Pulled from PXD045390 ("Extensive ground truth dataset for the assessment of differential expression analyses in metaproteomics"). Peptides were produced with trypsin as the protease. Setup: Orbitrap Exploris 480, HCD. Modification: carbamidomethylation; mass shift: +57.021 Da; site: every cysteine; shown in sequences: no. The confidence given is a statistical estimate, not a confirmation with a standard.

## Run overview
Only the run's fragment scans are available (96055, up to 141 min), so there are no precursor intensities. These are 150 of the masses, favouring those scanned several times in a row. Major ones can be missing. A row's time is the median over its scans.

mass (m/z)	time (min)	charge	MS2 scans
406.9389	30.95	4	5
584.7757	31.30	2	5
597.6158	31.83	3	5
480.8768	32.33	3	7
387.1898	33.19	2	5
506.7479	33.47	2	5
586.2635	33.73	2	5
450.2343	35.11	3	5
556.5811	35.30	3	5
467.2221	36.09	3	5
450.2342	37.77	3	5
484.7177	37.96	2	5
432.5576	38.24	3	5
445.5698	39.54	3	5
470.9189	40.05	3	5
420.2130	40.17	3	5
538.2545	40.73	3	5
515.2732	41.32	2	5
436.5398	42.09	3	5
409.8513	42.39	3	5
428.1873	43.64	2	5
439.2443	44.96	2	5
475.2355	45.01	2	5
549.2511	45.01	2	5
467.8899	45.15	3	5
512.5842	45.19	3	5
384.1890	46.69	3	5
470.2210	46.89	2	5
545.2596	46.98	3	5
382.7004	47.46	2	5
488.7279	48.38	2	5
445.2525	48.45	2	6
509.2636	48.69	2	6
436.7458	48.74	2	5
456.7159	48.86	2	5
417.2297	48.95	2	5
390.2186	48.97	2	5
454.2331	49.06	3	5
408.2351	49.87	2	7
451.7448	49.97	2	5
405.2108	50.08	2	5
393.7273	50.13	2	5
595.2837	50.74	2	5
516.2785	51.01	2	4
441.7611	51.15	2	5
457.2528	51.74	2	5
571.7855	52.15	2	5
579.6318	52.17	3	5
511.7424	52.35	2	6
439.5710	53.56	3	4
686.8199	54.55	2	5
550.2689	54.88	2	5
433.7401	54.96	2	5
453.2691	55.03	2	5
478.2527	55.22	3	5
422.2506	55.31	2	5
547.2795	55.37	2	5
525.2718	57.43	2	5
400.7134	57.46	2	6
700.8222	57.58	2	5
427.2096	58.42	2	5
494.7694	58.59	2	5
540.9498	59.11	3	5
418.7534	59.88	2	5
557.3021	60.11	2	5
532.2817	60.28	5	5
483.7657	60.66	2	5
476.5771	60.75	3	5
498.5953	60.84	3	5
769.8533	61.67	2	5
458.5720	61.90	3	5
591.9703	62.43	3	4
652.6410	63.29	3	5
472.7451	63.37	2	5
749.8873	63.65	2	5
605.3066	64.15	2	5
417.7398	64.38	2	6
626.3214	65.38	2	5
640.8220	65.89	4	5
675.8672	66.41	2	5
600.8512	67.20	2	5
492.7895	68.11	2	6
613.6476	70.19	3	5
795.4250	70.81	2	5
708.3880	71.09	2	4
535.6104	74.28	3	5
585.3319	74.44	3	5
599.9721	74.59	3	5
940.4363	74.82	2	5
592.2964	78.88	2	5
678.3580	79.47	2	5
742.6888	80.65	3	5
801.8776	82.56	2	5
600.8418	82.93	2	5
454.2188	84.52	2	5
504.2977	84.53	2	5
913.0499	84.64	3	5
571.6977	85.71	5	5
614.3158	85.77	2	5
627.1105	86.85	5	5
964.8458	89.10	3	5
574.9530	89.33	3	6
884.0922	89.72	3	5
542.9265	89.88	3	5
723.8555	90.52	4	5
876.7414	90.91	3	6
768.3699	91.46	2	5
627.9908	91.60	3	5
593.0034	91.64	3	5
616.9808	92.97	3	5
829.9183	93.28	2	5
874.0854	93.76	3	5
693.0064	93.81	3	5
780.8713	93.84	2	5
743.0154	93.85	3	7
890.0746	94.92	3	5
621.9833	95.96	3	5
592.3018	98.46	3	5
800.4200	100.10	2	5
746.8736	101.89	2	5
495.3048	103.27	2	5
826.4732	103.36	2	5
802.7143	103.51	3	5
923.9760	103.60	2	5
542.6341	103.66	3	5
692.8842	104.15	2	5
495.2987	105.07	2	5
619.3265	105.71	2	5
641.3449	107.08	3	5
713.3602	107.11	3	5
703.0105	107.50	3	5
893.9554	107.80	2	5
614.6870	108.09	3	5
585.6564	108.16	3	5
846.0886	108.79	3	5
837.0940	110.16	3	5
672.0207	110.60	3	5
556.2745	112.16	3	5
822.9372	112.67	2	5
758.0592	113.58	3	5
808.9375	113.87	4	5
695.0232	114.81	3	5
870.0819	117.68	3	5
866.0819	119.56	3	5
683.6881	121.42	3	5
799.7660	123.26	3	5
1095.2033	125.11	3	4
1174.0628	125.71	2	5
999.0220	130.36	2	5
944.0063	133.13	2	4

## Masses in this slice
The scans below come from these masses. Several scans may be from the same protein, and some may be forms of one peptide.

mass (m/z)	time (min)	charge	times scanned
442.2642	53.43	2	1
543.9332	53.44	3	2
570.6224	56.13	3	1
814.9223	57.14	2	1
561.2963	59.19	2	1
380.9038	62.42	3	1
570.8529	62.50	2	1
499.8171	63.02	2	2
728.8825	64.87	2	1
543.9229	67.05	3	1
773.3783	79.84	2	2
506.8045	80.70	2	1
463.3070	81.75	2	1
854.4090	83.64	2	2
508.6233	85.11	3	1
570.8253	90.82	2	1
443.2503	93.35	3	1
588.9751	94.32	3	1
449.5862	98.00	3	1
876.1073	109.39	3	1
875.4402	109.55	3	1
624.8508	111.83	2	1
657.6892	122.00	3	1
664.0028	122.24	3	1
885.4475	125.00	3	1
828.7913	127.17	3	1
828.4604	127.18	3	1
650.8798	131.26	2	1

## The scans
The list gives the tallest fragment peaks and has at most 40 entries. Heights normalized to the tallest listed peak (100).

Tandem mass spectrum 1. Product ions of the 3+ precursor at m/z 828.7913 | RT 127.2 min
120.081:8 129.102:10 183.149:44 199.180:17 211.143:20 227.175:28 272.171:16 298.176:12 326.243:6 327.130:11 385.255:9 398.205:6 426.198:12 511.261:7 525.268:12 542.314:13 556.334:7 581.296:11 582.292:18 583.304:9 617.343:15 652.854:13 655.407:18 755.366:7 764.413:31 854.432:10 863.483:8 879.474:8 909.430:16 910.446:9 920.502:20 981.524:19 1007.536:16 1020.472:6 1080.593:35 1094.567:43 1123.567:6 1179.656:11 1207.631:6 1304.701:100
Suggested sequence: ILVTDLPDNVVPISSGVFMTLPR picked at isotope +1, high
Peak labels:
* 120.081 = F immonium
* 183.149 = internal-LP-CO
* 199.180 = a2
* 211.143 = internal-LP
* 227.175 = b2
* 272.171 = y2
* 298.176 = internal-PIS
* 326.243 = b3
* 327.130 = internal-PDN
* 385.255 = y3
* 426.198 = internal-PDNV
* 525.268 = internal-PDNVV
* 542.314 = b5
* 617.343 = y5
* 652.854 = y12++
* 655.407 = b6
* 764.413 = y6
* 863.483 = y7
* 920.502 = y8
* 981.524 = b9
* 1007.536 = y9
* 1080.593 = b10
* 1094.567 = y10
* 1179.656 = b11
* 1304.701 = y12

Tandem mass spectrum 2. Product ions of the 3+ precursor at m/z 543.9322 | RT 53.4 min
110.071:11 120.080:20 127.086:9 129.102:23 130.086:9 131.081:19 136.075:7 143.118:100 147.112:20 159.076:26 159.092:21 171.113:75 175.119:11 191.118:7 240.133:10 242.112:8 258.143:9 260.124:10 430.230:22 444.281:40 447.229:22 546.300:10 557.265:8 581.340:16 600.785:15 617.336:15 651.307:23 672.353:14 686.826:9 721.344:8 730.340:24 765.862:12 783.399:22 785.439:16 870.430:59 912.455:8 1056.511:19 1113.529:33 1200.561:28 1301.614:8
Suggested sequence: VASATSGWSSDHPSLK, high
Peak labels:
* 110.071 = H immonium
* 129.102 = y1-H2O
* 130.086 = y1-NH3
* 131.081 = internal-AS-CO
* 143.118 = a2
* 147.112 = y1
* 159.076 = internal-AS
* 159.092 = W immonium
* 171.113 = b2
* 240.133 = b3-H2O
* 242.112 = internal-SAT-H2O
* 258.143 = b3
* 260.124 = internal-SAT
* 430.230 = b5
* 444.281 = y4
* 557.265 = y10++
* 581.340 = y5
* 600.785 = y11++
* 651.307 = y12++
* 686.826 = y13++
* 721.344 = y14-H2O++
* 730.340 = y14++
* 765.862 = y15++
* 783.399 = y7
* 870.430 = y8
* 1056.511 = y9
* 1113.529 = y10
* 1200.561 = y11
* 1301.614 = y12

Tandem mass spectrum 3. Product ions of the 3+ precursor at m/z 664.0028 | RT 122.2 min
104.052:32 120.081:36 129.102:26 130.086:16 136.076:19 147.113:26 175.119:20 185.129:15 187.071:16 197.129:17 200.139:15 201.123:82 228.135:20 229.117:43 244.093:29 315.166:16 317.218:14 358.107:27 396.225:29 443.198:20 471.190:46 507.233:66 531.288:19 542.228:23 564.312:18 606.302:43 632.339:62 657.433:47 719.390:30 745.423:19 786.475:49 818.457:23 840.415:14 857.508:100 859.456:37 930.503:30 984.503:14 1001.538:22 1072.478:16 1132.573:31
Suggested sequence: DLTDTVNVMAANLTEQVR, high
Peak labels:
* 104.052 = M immonium
* 175.119 = y1
* 201.123 = a2
* 229.117 = b2
* 315.166 = internal-TVN
* 531.288 = y4
* 632.339 = y5
* 745.423 = y6
* 840.415 = b8-H2O
* 859.456 = y7
* 930.503 = y8
* 984.503 = y9-NH3
* 1001.538 = y9
* 1132.573 = y10
Another precursor seems to contribute: DAGVTAAEIDEVVLVGGMSR/3 at m/z 663.67, with b2 187.071, b3 244.093, y5 507.233, y6 606.302, y7 719.390, y8 818.457, b11 1072.478

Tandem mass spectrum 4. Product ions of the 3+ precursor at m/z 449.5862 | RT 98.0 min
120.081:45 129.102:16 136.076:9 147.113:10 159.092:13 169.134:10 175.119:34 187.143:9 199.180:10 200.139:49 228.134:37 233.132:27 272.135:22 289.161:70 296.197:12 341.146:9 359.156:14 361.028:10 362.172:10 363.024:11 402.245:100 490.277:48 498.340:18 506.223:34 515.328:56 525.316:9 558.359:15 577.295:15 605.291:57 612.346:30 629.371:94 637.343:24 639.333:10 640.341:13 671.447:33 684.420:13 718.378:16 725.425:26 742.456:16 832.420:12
Suggested sequence: DKDFVLNLINR, high
Peak labels:
* 120.081 = F immonium
* 175.119 = y1
* 200.139 = internal-LN-CO
* 228.134 = internal-LN
* 272.135 = y2-NH3
* 289.161 = y2
* 341.146 = b3-H2O
* 359.156 = b3
* 362.172 = internal-DFV
* 402.245 = y3
* 506.223 = b4
* 515.328 = y4
* 577.295 = a5
* 605.291 = b5
* 612.346 = y5-NH3
* 629.371 = y5
* 718.378 = b6
* 725.425 = y6-NH3
* 742.456 = y6
* 832.420 = b7

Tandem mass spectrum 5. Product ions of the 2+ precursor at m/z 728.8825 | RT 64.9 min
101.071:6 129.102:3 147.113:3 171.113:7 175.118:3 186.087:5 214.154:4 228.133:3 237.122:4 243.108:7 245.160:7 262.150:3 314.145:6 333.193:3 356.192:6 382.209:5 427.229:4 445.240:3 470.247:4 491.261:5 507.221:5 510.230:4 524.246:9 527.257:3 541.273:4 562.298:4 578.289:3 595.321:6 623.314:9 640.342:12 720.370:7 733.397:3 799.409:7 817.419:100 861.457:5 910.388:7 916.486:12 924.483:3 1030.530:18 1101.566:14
Suggested sequence: LGGQANVPGTAGTWK, high
Peak labels:
* 101.071 = Q immonium
* 129.102 = y1-H2O
* 147.113 = y1
* 171.113 = b2
* 186.087 = internal-GQ
* 228.133 = b3
* 243.108 = internal-GGQ
* 314.145 = internal-QAN
* 333.193 = y2
* 356.192 = b4
* 382.209 = internal-ANVP
* 427.229 = b5
* 491.261 = y4
* 524.246 = b6-NH3
* 541.273 = b6
* 562.298 = y5
* 623.314 = b7-NH3
* 640.342 = b7
* 720.370 = y7
* 799.409 = y8-H2O
* 817.419 = y8
* 916.486 = y9
* 1030.530 = y10
* 1101.566 = y11

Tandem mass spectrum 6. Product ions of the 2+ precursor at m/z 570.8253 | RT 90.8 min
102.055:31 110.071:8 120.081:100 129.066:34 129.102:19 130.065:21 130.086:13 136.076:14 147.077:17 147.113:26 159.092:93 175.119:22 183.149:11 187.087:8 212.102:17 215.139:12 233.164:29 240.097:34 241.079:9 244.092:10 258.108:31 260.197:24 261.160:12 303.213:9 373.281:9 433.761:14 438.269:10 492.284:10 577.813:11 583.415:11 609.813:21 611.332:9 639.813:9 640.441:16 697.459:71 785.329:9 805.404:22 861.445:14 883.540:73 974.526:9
Suggested sequence: EQWGGPLIIK, high
Peak labels:
* 102.055 = a1
* 129.102 = y1-H2O
* 130.086 = y1-NH3
* 147.113 = y1
* 159.092 = W immonium
* 212.102 = internal-GGP
* 240.097 = b2-H2O
* 241.079 = b2-NH3
* 258.108 = b2
* 260.197 = y2
* 373.281 = y3
* 433.761 = y8-NH3++
* 583.415 = y5
* 640.441 = y6
* 697.459 = y7
* 883.540 = y8

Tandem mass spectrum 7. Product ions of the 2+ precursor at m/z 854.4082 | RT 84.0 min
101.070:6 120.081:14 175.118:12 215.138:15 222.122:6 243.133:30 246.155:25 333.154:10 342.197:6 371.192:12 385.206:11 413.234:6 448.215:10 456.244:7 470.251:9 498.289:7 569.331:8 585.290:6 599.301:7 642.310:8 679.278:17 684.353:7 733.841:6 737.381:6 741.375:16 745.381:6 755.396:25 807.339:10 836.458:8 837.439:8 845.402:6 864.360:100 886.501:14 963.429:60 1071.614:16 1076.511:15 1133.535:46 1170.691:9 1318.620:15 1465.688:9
Suggested sequence: LEFGQGLVGQCASDAR, high
Peak labels:
* 101.070 = Q immonium
* 120.081 = F immonium
* 175.118 = y1
* 215.138 = a2
* 243.133 = b2
* 246.155 = y2
* 333.154 = internal-FGQ
* 448.215 = y4
* 679.278 = y6
* 745.381 = b7
* 807.339 = y7
* 845.402 = precursor-H2O++
* 864.360 = y8
* 963.429 = y9
* 1076.511 = y10
* 1133.535 = y11
* 1318.620 = y13
* 1465.688 = y14

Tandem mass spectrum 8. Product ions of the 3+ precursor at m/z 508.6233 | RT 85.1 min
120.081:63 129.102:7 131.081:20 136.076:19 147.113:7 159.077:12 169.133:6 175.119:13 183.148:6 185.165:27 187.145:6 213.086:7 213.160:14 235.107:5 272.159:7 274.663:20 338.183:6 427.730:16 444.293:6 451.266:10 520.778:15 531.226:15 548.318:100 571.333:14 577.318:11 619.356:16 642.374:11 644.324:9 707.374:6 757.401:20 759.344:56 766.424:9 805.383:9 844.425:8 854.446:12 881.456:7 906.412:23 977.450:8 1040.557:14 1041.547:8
Suggested sequence: SAIVLPVHFEGQVK, high
Peak labels:
* 120.081 = F immonium
* 129.102 = y1-H2O
* 131.081 = a2
* 147.113 = y1
* 159.077 = b2
* 272.159 = b3
* 520.778 = y9++
* 577.318 = y10++
* 707.374 = y6
* 844.425 = y7
* 1040.557 = y9
Another precursor seems to contribute: MRNELDFAPLYR/3 at m/z 508.92, with y1 175.119, y2 338.183, y3 451.266, y4 548.318, y5 619.356, b6 759.344, y6 766.424, y7 881.456, b7 906.412, b8 977.450

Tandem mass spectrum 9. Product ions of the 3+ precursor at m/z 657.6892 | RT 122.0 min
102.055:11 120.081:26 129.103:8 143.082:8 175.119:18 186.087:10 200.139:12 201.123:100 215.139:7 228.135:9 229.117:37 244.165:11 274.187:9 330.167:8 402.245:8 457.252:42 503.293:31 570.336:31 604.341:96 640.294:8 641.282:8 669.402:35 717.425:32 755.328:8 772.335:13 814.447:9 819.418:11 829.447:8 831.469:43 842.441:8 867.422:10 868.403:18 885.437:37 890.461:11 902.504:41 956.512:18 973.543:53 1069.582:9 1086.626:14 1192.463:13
Suggested sequence: DLTDNVNLLAANLTTQVR, high
Peak labels:
* 143.082 = internal-AA
* 175.119 = y1
* 186.087 = internal-AN
* 200.139 = internal-NL-CO
* 201.123 = a2
* 215.139 = internal-LT
* 228.135 = internal-NL
* 229.117 = b2
* 274.187 = y2
* 330.167 = b3
* 402.245 = y3
* 503.293 = y4
* 604.341 = y5
* 640.294 = b6-H2O
* 641.282 = b6-NH3
* 717.425 = y6
* 814.447 = y7-NH3
* 831.469 = y7
* 867.422 = b8-H2O
* 868.403 = b8-NH3
* 885.437 = b8
* 902.504 = y8
* 956.512 = y9-NH3
* 973.543 = y9
* 1086.626 = y10

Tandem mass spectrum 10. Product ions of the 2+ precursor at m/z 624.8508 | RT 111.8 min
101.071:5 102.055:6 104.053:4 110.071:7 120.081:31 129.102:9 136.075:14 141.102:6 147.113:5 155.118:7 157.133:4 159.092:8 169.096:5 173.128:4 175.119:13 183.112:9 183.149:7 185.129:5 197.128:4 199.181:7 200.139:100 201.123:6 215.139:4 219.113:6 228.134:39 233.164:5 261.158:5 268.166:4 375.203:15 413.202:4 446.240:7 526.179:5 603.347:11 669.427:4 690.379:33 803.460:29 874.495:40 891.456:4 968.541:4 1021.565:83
Suggested sequence: NIFALSSVLER, high
Peak labels:
* 102.055 = E immonium
* 120.081 = F immonium
* 157.133 = internal-AL-CO
* 173.128 = internal-LS-CO
* 175.119 = y1
* 183.112 = internal-LS-H2O
* 185.129 = internal-AL
* 200.139 = a2
* 201.123 = internal-LS
* 219.113 = internal-FA
* 228.134 = b2
* 233.164 = internal-IF-CO
* 261.158 = internal-IF
* 375.203 = b3
* 446.240 = b4
* 603.347 = y5
* 690.379 = y6
* 803.460 = y7
* 874.495 = y8
* 1021.565 = y9

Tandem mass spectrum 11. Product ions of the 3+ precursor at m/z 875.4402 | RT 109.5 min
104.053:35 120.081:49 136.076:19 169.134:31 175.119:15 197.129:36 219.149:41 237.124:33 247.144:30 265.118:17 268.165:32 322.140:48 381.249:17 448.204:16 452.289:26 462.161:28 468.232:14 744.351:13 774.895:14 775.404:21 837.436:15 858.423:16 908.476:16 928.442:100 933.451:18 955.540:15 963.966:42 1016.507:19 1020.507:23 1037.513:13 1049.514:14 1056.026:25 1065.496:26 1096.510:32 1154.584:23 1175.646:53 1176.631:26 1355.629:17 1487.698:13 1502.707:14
Suggested sequence: VSMPVALAPTGLTGMQHADGEMLAAR, fairly high
Peak labels:
* 104.053 = M immonium
* 175.119 = y1
* 268.165 = internal-PVA
* 381.249 = internal-PVAL
* 452.289 = internal-PVALA
* 744.351 = y14++
* 837.436 = b17-H2O++
* 928.442 = y18++
* 933.451 = y9
* 963.966 = y19++
* 1020.507 = y20++
* 1056.026 = y21++
* 1487.698 = y14

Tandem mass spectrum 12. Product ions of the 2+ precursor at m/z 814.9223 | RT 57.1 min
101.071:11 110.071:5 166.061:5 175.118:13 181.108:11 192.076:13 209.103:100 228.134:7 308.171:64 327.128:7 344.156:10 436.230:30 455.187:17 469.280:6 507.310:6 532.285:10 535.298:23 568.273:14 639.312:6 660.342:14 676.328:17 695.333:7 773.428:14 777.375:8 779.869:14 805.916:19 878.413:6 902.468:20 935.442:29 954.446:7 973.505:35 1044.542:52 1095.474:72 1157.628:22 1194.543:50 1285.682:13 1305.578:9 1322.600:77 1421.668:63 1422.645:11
Suggested sequence: QSQQLAAELQTQQR, high
Peak labels:
* 101.071 = a1
* 175.118 = y1
* 327.128 = b3-NH3
* 344.156 = b3
* 455.187 = b4-NH3
* 532.285 = y4
* 568.273 = b5-NH3
* 639.312 = b6-NH3
* 660.342 = y5
* 773.428 = y6
* 805.916 = precursor-H2O++
* 902.468 = y7
* 973.505 = y8
* 1044.542 = y9
* 1157.628 = y10
* 1285.682 = y11
Another precursor seems to contribute: AHVQVCGTTPCMLR/2 at m/z 815.38, with b2 209.103, b3 308.171, b4 436.230, b5 535.298, y5 676.328, b6 695.333, y6 777.375, y8 935.442, b9 954.446, y9 1095.474, y10 1194.543, y11 1322.600, y12 1421.668

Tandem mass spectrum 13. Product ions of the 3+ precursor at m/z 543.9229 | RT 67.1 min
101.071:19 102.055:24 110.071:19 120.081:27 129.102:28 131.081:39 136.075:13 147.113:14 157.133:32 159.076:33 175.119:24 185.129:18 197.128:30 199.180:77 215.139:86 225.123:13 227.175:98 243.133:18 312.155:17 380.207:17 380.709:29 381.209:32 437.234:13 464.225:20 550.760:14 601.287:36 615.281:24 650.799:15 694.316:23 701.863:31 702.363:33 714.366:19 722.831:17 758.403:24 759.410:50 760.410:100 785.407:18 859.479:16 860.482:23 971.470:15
Suggested sequence: ELSAEEDAALHSMAR, high
Peak labels:
* 102.055 = a1
* 110.071 = H immonium
* 175.119 = y1
* 215.139 = a2
* 225.123 = b2-H2O
* 243.133 = b2
* 312.155 = b3-H2O
* 464.225 = y4
* 550.760 = y10++
* 601.287 = y5
* 615.281 = y11++
* 650.799 = y12++
* 694.316 = y13++
* 714.366 = y6
* 785.407 = y7
* 971.470 = y9

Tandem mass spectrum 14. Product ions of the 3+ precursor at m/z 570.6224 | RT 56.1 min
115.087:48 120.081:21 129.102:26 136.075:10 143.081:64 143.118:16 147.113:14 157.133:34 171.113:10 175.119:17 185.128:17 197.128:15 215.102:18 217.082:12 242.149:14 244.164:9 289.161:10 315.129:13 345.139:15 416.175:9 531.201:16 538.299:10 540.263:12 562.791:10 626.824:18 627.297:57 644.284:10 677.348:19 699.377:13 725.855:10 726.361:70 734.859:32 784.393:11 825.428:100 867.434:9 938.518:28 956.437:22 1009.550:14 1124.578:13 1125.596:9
Suggested sequence: AAVDTGADAIVVSNHGGR, high
Peak labels:
* 115.087 = a2
* 143.081 = b2
* 143.118 = internal-AV-CO
* 157.133 = internal-AI-CO
* 171.113 = internal-AV
* 175.119 = y1
* 185.128 = internal-AI
* 215.102 = internal-VD
* 217.082 = internal-DT
* 242.149 = b3
* 289.161 = y3
* 315.129 = internal-GADA
* 345.139 = internal-DTGA
* 540.263 = y5
* 562.791 = y11++
* 626.824 = y13++
* 627.297 = y6
* 677.348 = y14++
* 725.855 = y15-H2O++
* 726.361 = y7
* 734.859 = y15++
* 784.393 = y16++
* 825.428 = y8
* 938.518 = y9
* 1009.550 = y10
* 1124.578 = y11

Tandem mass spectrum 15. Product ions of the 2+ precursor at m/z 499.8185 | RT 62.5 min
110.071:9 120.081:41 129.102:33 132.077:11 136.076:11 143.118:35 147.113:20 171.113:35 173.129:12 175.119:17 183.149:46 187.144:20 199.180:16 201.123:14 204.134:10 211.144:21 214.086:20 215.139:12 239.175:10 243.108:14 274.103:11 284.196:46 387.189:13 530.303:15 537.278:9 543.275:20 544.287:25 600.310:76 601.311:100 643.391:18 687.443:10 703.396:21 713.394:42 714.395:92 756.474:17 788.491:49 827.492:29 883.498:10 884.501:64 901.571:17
Suggested sequence: PLTIADLKK, medium
Peak labels:
* 129.102 = y1-H2O
* 147.113 = y1
* 183.149 = a2
* 211.144 = b2
* 284.196 = a3
* 687.443 = y6
* 788.491 = y7
* 901.571 = y8

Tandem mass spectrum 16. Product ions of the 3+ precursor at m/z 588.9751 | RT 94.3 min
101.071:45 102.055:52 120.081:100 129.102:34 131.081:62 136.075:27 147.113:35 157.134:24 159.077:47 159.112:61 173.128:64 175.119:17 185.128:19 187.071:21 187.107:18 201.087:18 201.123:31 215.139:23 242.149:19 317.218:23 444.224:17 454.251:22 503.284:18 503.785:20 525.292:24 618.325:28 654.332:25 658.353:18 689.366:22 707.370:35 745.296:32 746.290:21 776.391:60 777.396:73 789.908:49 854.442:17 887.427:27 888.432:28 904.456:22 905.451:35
Suggested sequence: SVPPANVVEFAEAAAHR, fairly high
Peak labels:
* 102.055 = E immonium
* 120.081 = F immonium
* 159.112 = a2
* 175.119 = y1
* 187.107 = b2
* 454.251 = y4
* 525.292 = y5
* 654.332 = y6
* 707.370 = y7-H2O
* 789.908 = y15++
* 854.442 = y8-H2O
Another precursor seems to contribute: SAEEAAGEIQSAWDGIK/3 at m/z 587.95, with y1 147.113, b2 159.077, y3 317.218, y5 618.325, y6 689.366, b8 745.296, y7 776.391, y8 904.456

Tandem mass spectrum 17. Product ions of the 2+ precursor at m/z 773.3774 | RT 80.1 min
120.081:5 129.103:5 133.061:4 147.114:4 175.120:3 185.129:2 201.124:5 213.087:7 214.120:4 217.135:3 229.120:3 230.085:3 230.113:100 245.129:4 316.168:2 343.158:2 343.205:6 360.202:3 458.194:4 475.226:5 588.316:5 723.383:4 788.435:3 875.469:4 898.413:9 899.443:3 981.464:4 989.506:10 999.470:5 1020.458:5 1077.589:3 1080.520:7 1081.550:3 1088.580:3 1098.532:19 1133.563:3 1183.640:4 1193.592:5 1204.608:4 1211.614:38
Suggested sequence: DINDVNSSIIDGRQ, high
Peak labels:
* 201.124 = a2
* 229.120 = b2
* 343.158 = b3
* 360.202 = y3
* 458.194 = b4
* 475.226 = y4
* 588.316 = y5
* 788.435 = y7
* 875.469 = y8
* 989.506 = y9
* 1088.580 = y10

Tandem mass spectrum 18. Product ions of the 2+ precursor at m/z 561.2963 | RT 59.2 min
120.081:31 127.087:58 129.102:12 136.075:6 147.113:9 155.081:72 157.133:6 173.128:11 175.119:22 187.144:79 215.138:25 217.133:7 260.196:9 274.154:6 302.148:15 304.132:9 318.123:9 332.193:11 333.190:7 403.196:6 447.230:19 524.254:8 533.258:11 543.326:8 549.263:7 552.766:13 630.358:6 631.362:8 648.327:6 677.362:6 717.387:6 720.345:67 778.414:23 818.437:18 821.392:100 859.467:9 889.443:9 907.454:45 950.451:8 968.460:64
Suggested sequence: TLETTMIGQK, high
Peak labels:
* 129.102 = y1-H2O
* 147.113 = y1
* 187.144 = a2
* 215.138 = b2
* 332.193 = y3
* 677.362 = y6
* 778.414 = y7
* 889.443 = y8-H2O
* 907.454 = y8
Another precursor seems to contribute: GPFTCLNSAR/2 at m/z 561.77, with b2 155.081, y1 175.119, b3 302.148, y3 333.190, b4 403.196, y4 447.230, y6 720.345, y7 821.392, y8 968.460

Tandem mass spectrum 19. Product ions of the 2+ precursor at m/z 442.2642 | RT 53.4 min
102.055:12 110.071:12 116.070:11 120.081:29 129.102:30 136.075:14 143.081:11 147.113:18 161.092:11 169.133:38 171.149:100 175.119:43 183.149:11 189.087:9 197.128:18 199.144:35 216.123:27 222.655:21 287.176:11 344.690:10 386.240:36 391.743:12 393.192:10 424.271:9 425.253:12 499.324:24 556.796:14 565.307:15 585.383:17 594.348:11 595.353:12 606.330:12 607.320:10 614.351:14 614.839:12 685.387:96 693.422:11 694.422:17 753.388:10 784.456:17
Suggested sequence: VVADLPAAK, high
Peak labels:
* 129.102 = y1-H2O
* 143.081 = internal-AA
* 147.113 = y1
* 171.149 = a2
* 199.144 = b2
* 386.240 = y4
* 499.324 = y5
* 614.351 = y6
* 685.387 = y7
* 784.456 = y8

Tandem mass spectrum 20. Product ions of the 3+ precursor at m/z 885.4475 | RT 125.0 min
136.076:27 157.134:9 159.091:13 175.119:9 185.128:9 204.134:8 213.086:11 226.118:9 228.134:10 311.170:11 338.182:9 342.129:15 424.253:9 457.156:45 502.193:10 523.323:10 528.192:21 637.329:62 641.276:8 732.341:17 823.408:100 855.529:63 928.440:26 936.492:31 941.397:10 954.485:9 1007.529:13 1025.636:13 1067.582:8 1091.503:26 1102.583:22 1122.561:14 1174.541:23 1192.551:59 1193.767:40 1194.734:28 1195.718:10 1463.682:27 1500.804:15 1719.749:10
Suggested sequence: no peptide assigned
Seems to contain ions of: LPGPDGLYDYTPDEDAIWGELYR/3 at m/z 885.74, with y1 175.119, y2 338.182, y5 637.329, y6 823.408, b9 928.440, y7 936.492, y8 1007.529, b10 1091.503, y9 1122.561, b11 1192.551, y12 1463.682, b16 1719.749

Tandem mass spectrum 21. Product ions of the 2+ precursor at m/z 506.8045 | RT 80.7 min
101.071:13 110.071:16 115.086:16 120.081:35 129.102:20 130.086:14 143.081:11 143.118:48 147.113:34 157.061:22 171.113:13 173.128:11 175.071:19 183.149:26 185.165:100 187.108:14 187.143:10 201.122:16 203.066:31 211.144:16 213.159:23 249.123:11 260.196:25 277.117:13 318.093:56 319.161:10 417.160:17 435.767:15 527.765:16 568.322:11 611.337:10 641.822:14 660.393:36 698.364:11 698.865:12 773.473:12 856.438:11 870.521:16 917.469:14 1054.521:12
Suggested sequence: AAPLTIADLK, high
Peak labels:
* 115.086 = a2
* 129.102 = y1-H2O
* 130.086 = y1-NH3
* 143.081 = b2
* 147.113 = y1
* 260.196 = y2
* 435.767 = y8++
* 611.337 = internal-PLTIAD
* 660.393 = y6
* 773.473 = y7
* 870.521 = y8

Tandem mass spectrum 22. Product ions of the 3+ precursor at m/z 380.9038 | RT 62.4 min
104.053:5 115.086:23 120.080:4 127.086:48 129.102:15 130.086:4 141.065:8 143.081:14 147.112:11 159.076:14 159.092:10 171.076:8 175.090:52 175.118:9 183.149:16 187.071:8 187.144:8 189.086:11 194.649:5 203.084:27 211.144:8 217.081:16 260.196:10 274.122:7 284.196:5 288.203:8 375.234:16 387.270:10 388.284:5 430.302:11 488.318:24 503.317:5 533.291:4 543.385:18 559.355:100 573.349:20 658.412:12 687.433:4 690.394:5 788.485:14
Against scan 21, the neutral mass is about 128.10 Da heavier. Shared peaks include that scan's b2 and y1. Moved by the same mass: scan 21's y6 to 788.485 (y7 here).
Suggested sequence: AAPLTIADLKK, high
Peak labels:
* 115.086 = a2
* 129.102 = y1-H2O
* 130.086 = y1-NH3
* 143.081 = b2
* 147.112 = y1
* 194.649 = y3++
* 503.317 = y4
* 687.433 = y6
* 788.485 = y7

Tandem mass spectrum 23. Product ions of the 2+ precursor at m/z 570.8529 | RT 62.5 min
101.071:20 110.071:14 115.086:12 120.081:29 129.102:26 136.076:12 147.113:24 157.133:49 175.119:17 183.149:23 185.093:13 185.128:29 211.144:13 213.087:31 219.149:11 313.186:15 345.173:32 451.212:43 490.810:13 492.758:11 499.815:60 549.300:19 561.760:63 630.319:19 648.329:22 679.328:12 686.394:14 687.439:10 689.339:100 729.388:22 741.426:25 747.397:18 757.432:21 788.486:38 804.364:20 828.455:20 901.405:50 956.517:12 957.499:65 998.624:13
Same neutral mass as scan 22, at another charge and at about the same time. Recurring here: scan 22's y1, y6 and y7.
Suggested sequence: AAPLTIADLKK, fairly high
Peak labels:
* 115.086 = a2
* 129.102 = y1-H2O
* 147.113 = y1
* 490.810 = y9-H2O++
* 499.815 = y9++
* 687.439 = y6
* 788.486 = y7
* 998.624 = y9

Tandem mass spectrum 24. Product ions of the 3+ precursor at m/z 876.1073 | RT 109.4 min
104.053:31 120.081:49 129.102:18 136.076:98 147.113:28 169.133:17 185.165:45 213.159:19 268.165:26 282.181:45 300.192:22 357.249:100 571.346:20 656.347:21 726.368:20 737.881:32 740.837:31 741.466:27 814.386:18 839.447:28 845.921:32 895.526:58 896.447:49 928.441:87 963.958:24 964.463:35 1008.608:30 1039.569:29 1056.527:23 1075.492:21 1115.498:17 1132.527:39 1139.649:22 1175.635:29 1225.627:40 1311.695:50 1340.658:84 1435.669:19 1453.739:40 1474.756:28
Suggested sequence: VSMPVALAPTGLTGMQHADGEMLAAR picked at isotope +2, low
Peak labels:
* 104.053 = M immonium
* 928.441 = y18++
* 963.958 = y19++
* 964.463 = y19++ isotope

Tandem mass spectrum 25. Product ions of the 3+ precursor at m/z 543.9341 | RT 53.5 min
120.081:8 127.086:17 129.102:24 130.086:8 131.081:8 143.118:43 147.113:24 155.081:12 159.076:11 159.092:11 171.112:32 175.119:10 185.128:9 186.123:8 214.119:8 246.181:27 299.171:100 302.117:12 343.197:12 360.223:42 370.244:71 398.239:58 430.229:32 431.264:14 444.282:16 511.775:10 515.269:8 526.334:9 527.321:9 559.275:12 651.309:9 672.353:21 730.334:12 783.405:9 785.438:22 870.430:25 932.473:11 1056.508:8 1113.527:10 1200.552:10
Same precursor as scan 2 and at about the same time. Recurring here: that scan's y1, y4, y7, y8, y9, y10, y11 and y12++.
Suggested sequence: VASATSGWSSDHPSLK, high
Peak labels:
* 129.102 = y1-H2O
* 130.086 = y1-NH3
* 143.118 = a2
* 147.113 = y1
* 159.092 = W immonium
* 171.112 = b2
* 430.229 = b5
* 444.282 = y4
* 651.309 = y12++
* 783.405 = y7
* 870.430 = y8
* 1056.508 = y9
* 1113.527 = y10
* 1200.552 = y11

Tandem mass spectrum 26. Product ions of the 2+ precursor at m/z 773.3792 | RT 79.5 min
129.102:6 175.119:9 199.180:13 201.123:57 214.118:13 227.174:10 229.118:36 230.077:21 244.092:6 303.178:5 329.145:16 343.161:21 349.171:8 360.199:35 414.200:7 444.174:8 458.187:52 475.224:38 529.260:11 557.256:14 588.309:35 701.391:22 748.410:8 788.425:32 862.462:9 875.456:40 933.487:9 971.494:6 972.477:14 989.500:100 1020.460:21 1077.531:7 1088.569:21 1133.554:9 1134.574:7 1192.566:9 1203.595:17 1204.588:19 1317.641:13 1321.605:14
Same precursor as scan 17. The peaks in common include that scan's b4, y3, y4, y5, y7, y8, y9 and y10.
Suggested sequence: DINDVNSSIIDGRQ, high
Peak labels:
* 199.180 = internal-II-CO
* 201.123 = a2
* 227.174 = internal-II
* 229.118 = b2
* 230.077 = internal-ND
* 303.178 = y2
* 329.145 = internal-NDV
* 343.161 = b3
* 360.199 = y3
* 458.187 = b4
* 475.224 = y4
* 529.260 = a5
* 557.256 = b5
* 588.309 = y5
* 701.391 = y6
* 788.425 = y7
* 875.456 = y8
* 971.494 = y9-H2O
* 972.477 = y9-NH3
* 989.500 = y9
* 1088.569 = y10
* 1203.595 = y11
* 1317.641 = y12
Another precursor seems to contribute: VNEAINEEWISDK/2 at m/z 773.87, with b2 214.118, y3 349.171, b4 414.200, y8 1020.460, y10 1204.588

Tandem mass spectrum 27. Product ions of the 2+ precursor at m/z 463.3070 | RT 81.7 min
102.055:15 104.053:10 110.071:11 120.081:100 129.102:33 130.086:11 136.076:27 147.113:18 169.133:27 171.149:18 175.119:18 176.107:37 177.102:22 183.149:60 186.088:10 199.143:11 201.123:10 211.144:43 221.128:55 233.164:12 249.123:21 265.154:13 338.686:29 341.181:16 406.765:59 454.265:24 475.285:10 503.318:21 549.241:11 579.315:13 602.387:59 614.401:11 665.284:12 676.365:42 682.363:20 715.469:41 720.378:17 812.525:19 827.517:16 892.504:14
Suggested sequence: LPIVALTAK, high
Peak labels:
* 129.102 = y1-H2O
* 130.086 = y1-NH3
* 147.113 = y1
* 183.149 = a2
* 201.123 = y2-NH3
* 211.144 = b2
* 406.765 = y8++
* 503.318 = y5
* 602.387 = y6
* 715.469 = y7
* 812.525 = y8

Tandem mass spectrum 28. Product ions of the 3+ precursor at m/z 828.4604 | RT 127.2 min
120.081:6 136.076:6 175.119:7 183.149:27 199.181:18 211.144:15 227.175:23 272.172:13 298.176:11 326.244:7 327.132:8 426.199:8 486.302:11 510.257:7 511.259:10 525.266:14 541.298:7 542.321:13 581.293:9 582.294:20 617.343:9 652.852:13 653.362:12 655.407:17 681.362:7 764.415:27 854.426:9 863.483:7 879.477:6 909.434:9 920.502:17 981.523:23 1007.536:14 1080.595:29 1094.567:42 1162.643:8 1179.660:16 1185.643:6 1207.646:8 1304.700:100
Suggested sequence: ILVTDLPDNVVPISSGVFMTLPR, high
Peak labels:
* 120.081 = F immonium
* 175.119 = y1
* 183.149 = internal-LP-CO
* 199.181 = a2
* 211.144 = internal-LP
* 227.175 = b2
* 272.172 = y2
* 298.176 = internal-PIS
* 326.244 = b3
* 327.132 = internal-PDN
* 426.199 = internal-PDNV
* 486.302 = y4
* 525.266 = internal-PDNVV
* 541.298 = internal-PISSGV
* 542.321 = b5
* 617.343 = y5
* 652.852 = y12++
* 655.407 = b6
* 764.415 = y6
* 863.483 = y7
* 920.502 = y8
* 981.523 = b9
* 1007.536 = y9
* 1080.595 = b10
* 1094.567 = y10
* 1162.643 = b11-NH3
* 1179.660 = b11
* 1185.643 = y22++
* 1207.646 = y11
* 1304.700 = y12

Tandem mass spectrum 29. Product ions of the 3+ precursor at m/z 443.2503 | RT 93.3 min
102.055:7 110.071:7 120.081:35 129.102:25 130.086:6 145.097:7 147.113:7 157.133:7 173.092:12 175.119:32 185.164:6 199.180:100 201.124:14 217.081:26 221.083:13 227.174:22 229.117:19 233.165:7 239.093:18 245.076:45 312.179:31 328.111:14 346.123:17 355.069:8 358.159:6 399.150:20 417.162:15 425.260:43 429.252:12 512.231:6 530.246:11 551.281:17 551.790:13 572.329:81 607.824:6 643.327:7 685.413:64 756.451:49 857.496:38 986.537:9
Suggested sequence: LLDETALFLHR, high
Peak labels:
* 102.055 = E immonium
* 110.071 = H immonium
* 120.081 = F immonium
* 145.097 = internal-TA-CO
* 173.092 = internal-TA
* 175.119 = y1
* 199.180 = a2
* 201.124 = internal-LD-CO
* 217.081 = internal-DE-CO
* 227.174 = b2
* 229.117 = internal-LD
* 245.076 = internal-DE
* 312.179 = y2
* 328.111 = internal-DET-H2O
* 346.123 = internal-DET
* 358.159 = internal-LDE
* 417.162 = internal-DETA
* 425.260 = y3
* 429.252 = y7++
* 551.281 = y9++
* 572.329 = y4
* 607.824 = y10++
* 643.327 = b6
* 685.413 = y5
* 756.451 = y6
* 857.496 = y7
* 986.537 = y8

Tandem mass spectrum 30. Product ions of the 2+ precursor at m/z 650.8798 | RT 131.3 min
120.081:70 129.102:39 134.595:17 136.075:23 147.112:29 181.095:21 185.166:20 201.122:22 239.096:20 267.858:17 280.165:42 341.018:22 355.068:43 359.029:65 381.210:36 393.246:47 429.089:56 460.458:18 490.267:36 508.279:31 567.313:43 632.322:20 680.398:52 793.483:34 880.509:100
Suggested sequence: [-17.0265]-QPVLSLLSVYAK, high
Peak labels:
* 129.102 = y1-H2O
* 136.075 = Y immonium
* 147.112 = y1
* 181.095 = a2
* 201.122 = y2-NH3
* 280.165 = a3
* 381.210 = y3
* 490.267 = b5-H2O
* 508.279 = b5
* 567.313 = y5
* 680.398 = y6
* 793.483 = y7
* 880.509 = y8

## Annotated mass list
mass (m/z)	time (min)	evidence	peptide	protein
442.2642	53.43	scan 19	VVADLPAAK	histidine kinase (Q1M399)
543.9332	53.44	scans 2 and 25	VASATSGWSSDHPSLK	histidine kinase (Q1M399)
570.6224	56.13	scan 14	AAVDTGADAIVVSNHGGR	lldD1
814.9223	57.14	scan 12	QSQQLAAELQTQQR	histidine kinase (Q1M399)
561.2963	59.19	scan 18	TLETTMIGQK	lldD1
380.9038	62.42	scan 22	AAPLTIADLKK	lldD1
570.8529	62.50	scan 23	AAPLTIADLKK	lldD1
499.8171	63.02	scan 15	PLTIADLKK (uncertain)	lldD1, if the peptide is right
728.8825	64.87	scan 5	LGGQANVPGTAGTWK	histidine kinase (Q1M399)
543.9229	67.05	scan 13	ELSAEEDAALHSMAR	histidine kinase (Q1M399)
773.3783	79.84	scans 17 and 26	DINDVNSSIIDGRQ	lldD1
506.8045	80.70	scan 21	AAPLTIADLK	lldD1
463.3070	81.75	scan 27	LPIVALTAK	histidine kinase (Q1M399)
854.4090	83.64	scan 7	LEFGQGLVGQCASDAR	histidine kinase (Q1M399)
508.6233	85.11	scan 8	SAIVLPVHFEGQVK	histidine kinase (Q1M399)
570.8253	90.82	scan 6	EQWGGPLIIK	lldD1
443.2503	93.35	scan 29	LLDETALFLHR	histidine kinase (Q1M399)
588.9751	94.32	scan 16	SVPPANVVEFAEAAAHR	histidine kinase (Q1M399)
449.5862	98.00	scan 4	DKDFVLNLINR	lldD1
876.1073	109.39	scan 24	VSMPVALAPTGLTGMQHADGEMLAAR picked at isotope +2 (uncertain)	lldD1, if the peptide is right
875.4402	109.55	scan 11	VSMPVALAPTGLTGMQHADGEMLAAR	lldD1
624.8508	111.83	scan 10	NIFALSSVLER	histidine kinase (Q1M399)
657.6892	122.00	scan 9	DLTDNVNLLAANLTTQVR	histidine kinase (Q1M399)
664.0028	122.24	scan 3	DLTDTVNVMAANLTEQVR	histidine kinase (Q1M399)
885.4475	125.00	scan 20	unlabelled	-
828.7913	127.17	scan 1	ILVTDLPDNVVPISSGVFMTLPR picked at isotope +1	histidine kinase (Q1M399)
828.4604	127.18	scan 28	ILVTDLPDNVVPISSGVFMTLPR	histidine kinase (Q1M399)
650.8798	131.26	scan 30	[-17.0265]-QPVLSLLSVYAK	histidine kinase (Q1M399)

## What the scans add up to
- Scans 1, 2, 3, 5, 7, 8, 9, 10, 12, 13, 16, 19, 25, 27, 28, 29 and 30: 15 peptides of histidine kinase (pRL120718, Q1M399, Rhizobium johnstonii). These scans cover residues 940-957, 1032-1049, 1109-1123, 1242-1253, 1263-1278, 1280-1316, 1361-1374, 1568-1583, 1674-1690, 1916-1930, 1943-1962, 1990-2000 and 2054-2062 of its 2099 residues.
- Scans 4, 6, 11, 14, 17, 18, 21, 22, 23 and 26: 8 peptides of L-lactate dehydrogenase (lldD1, Q1MDB0, Rhizobium johnstonii). These scans cover residues 2-12, 60-95, 134-144, 243-252, 262-279 and 367-380 of its 380 residues. Scans 15 and 24 may belong here too.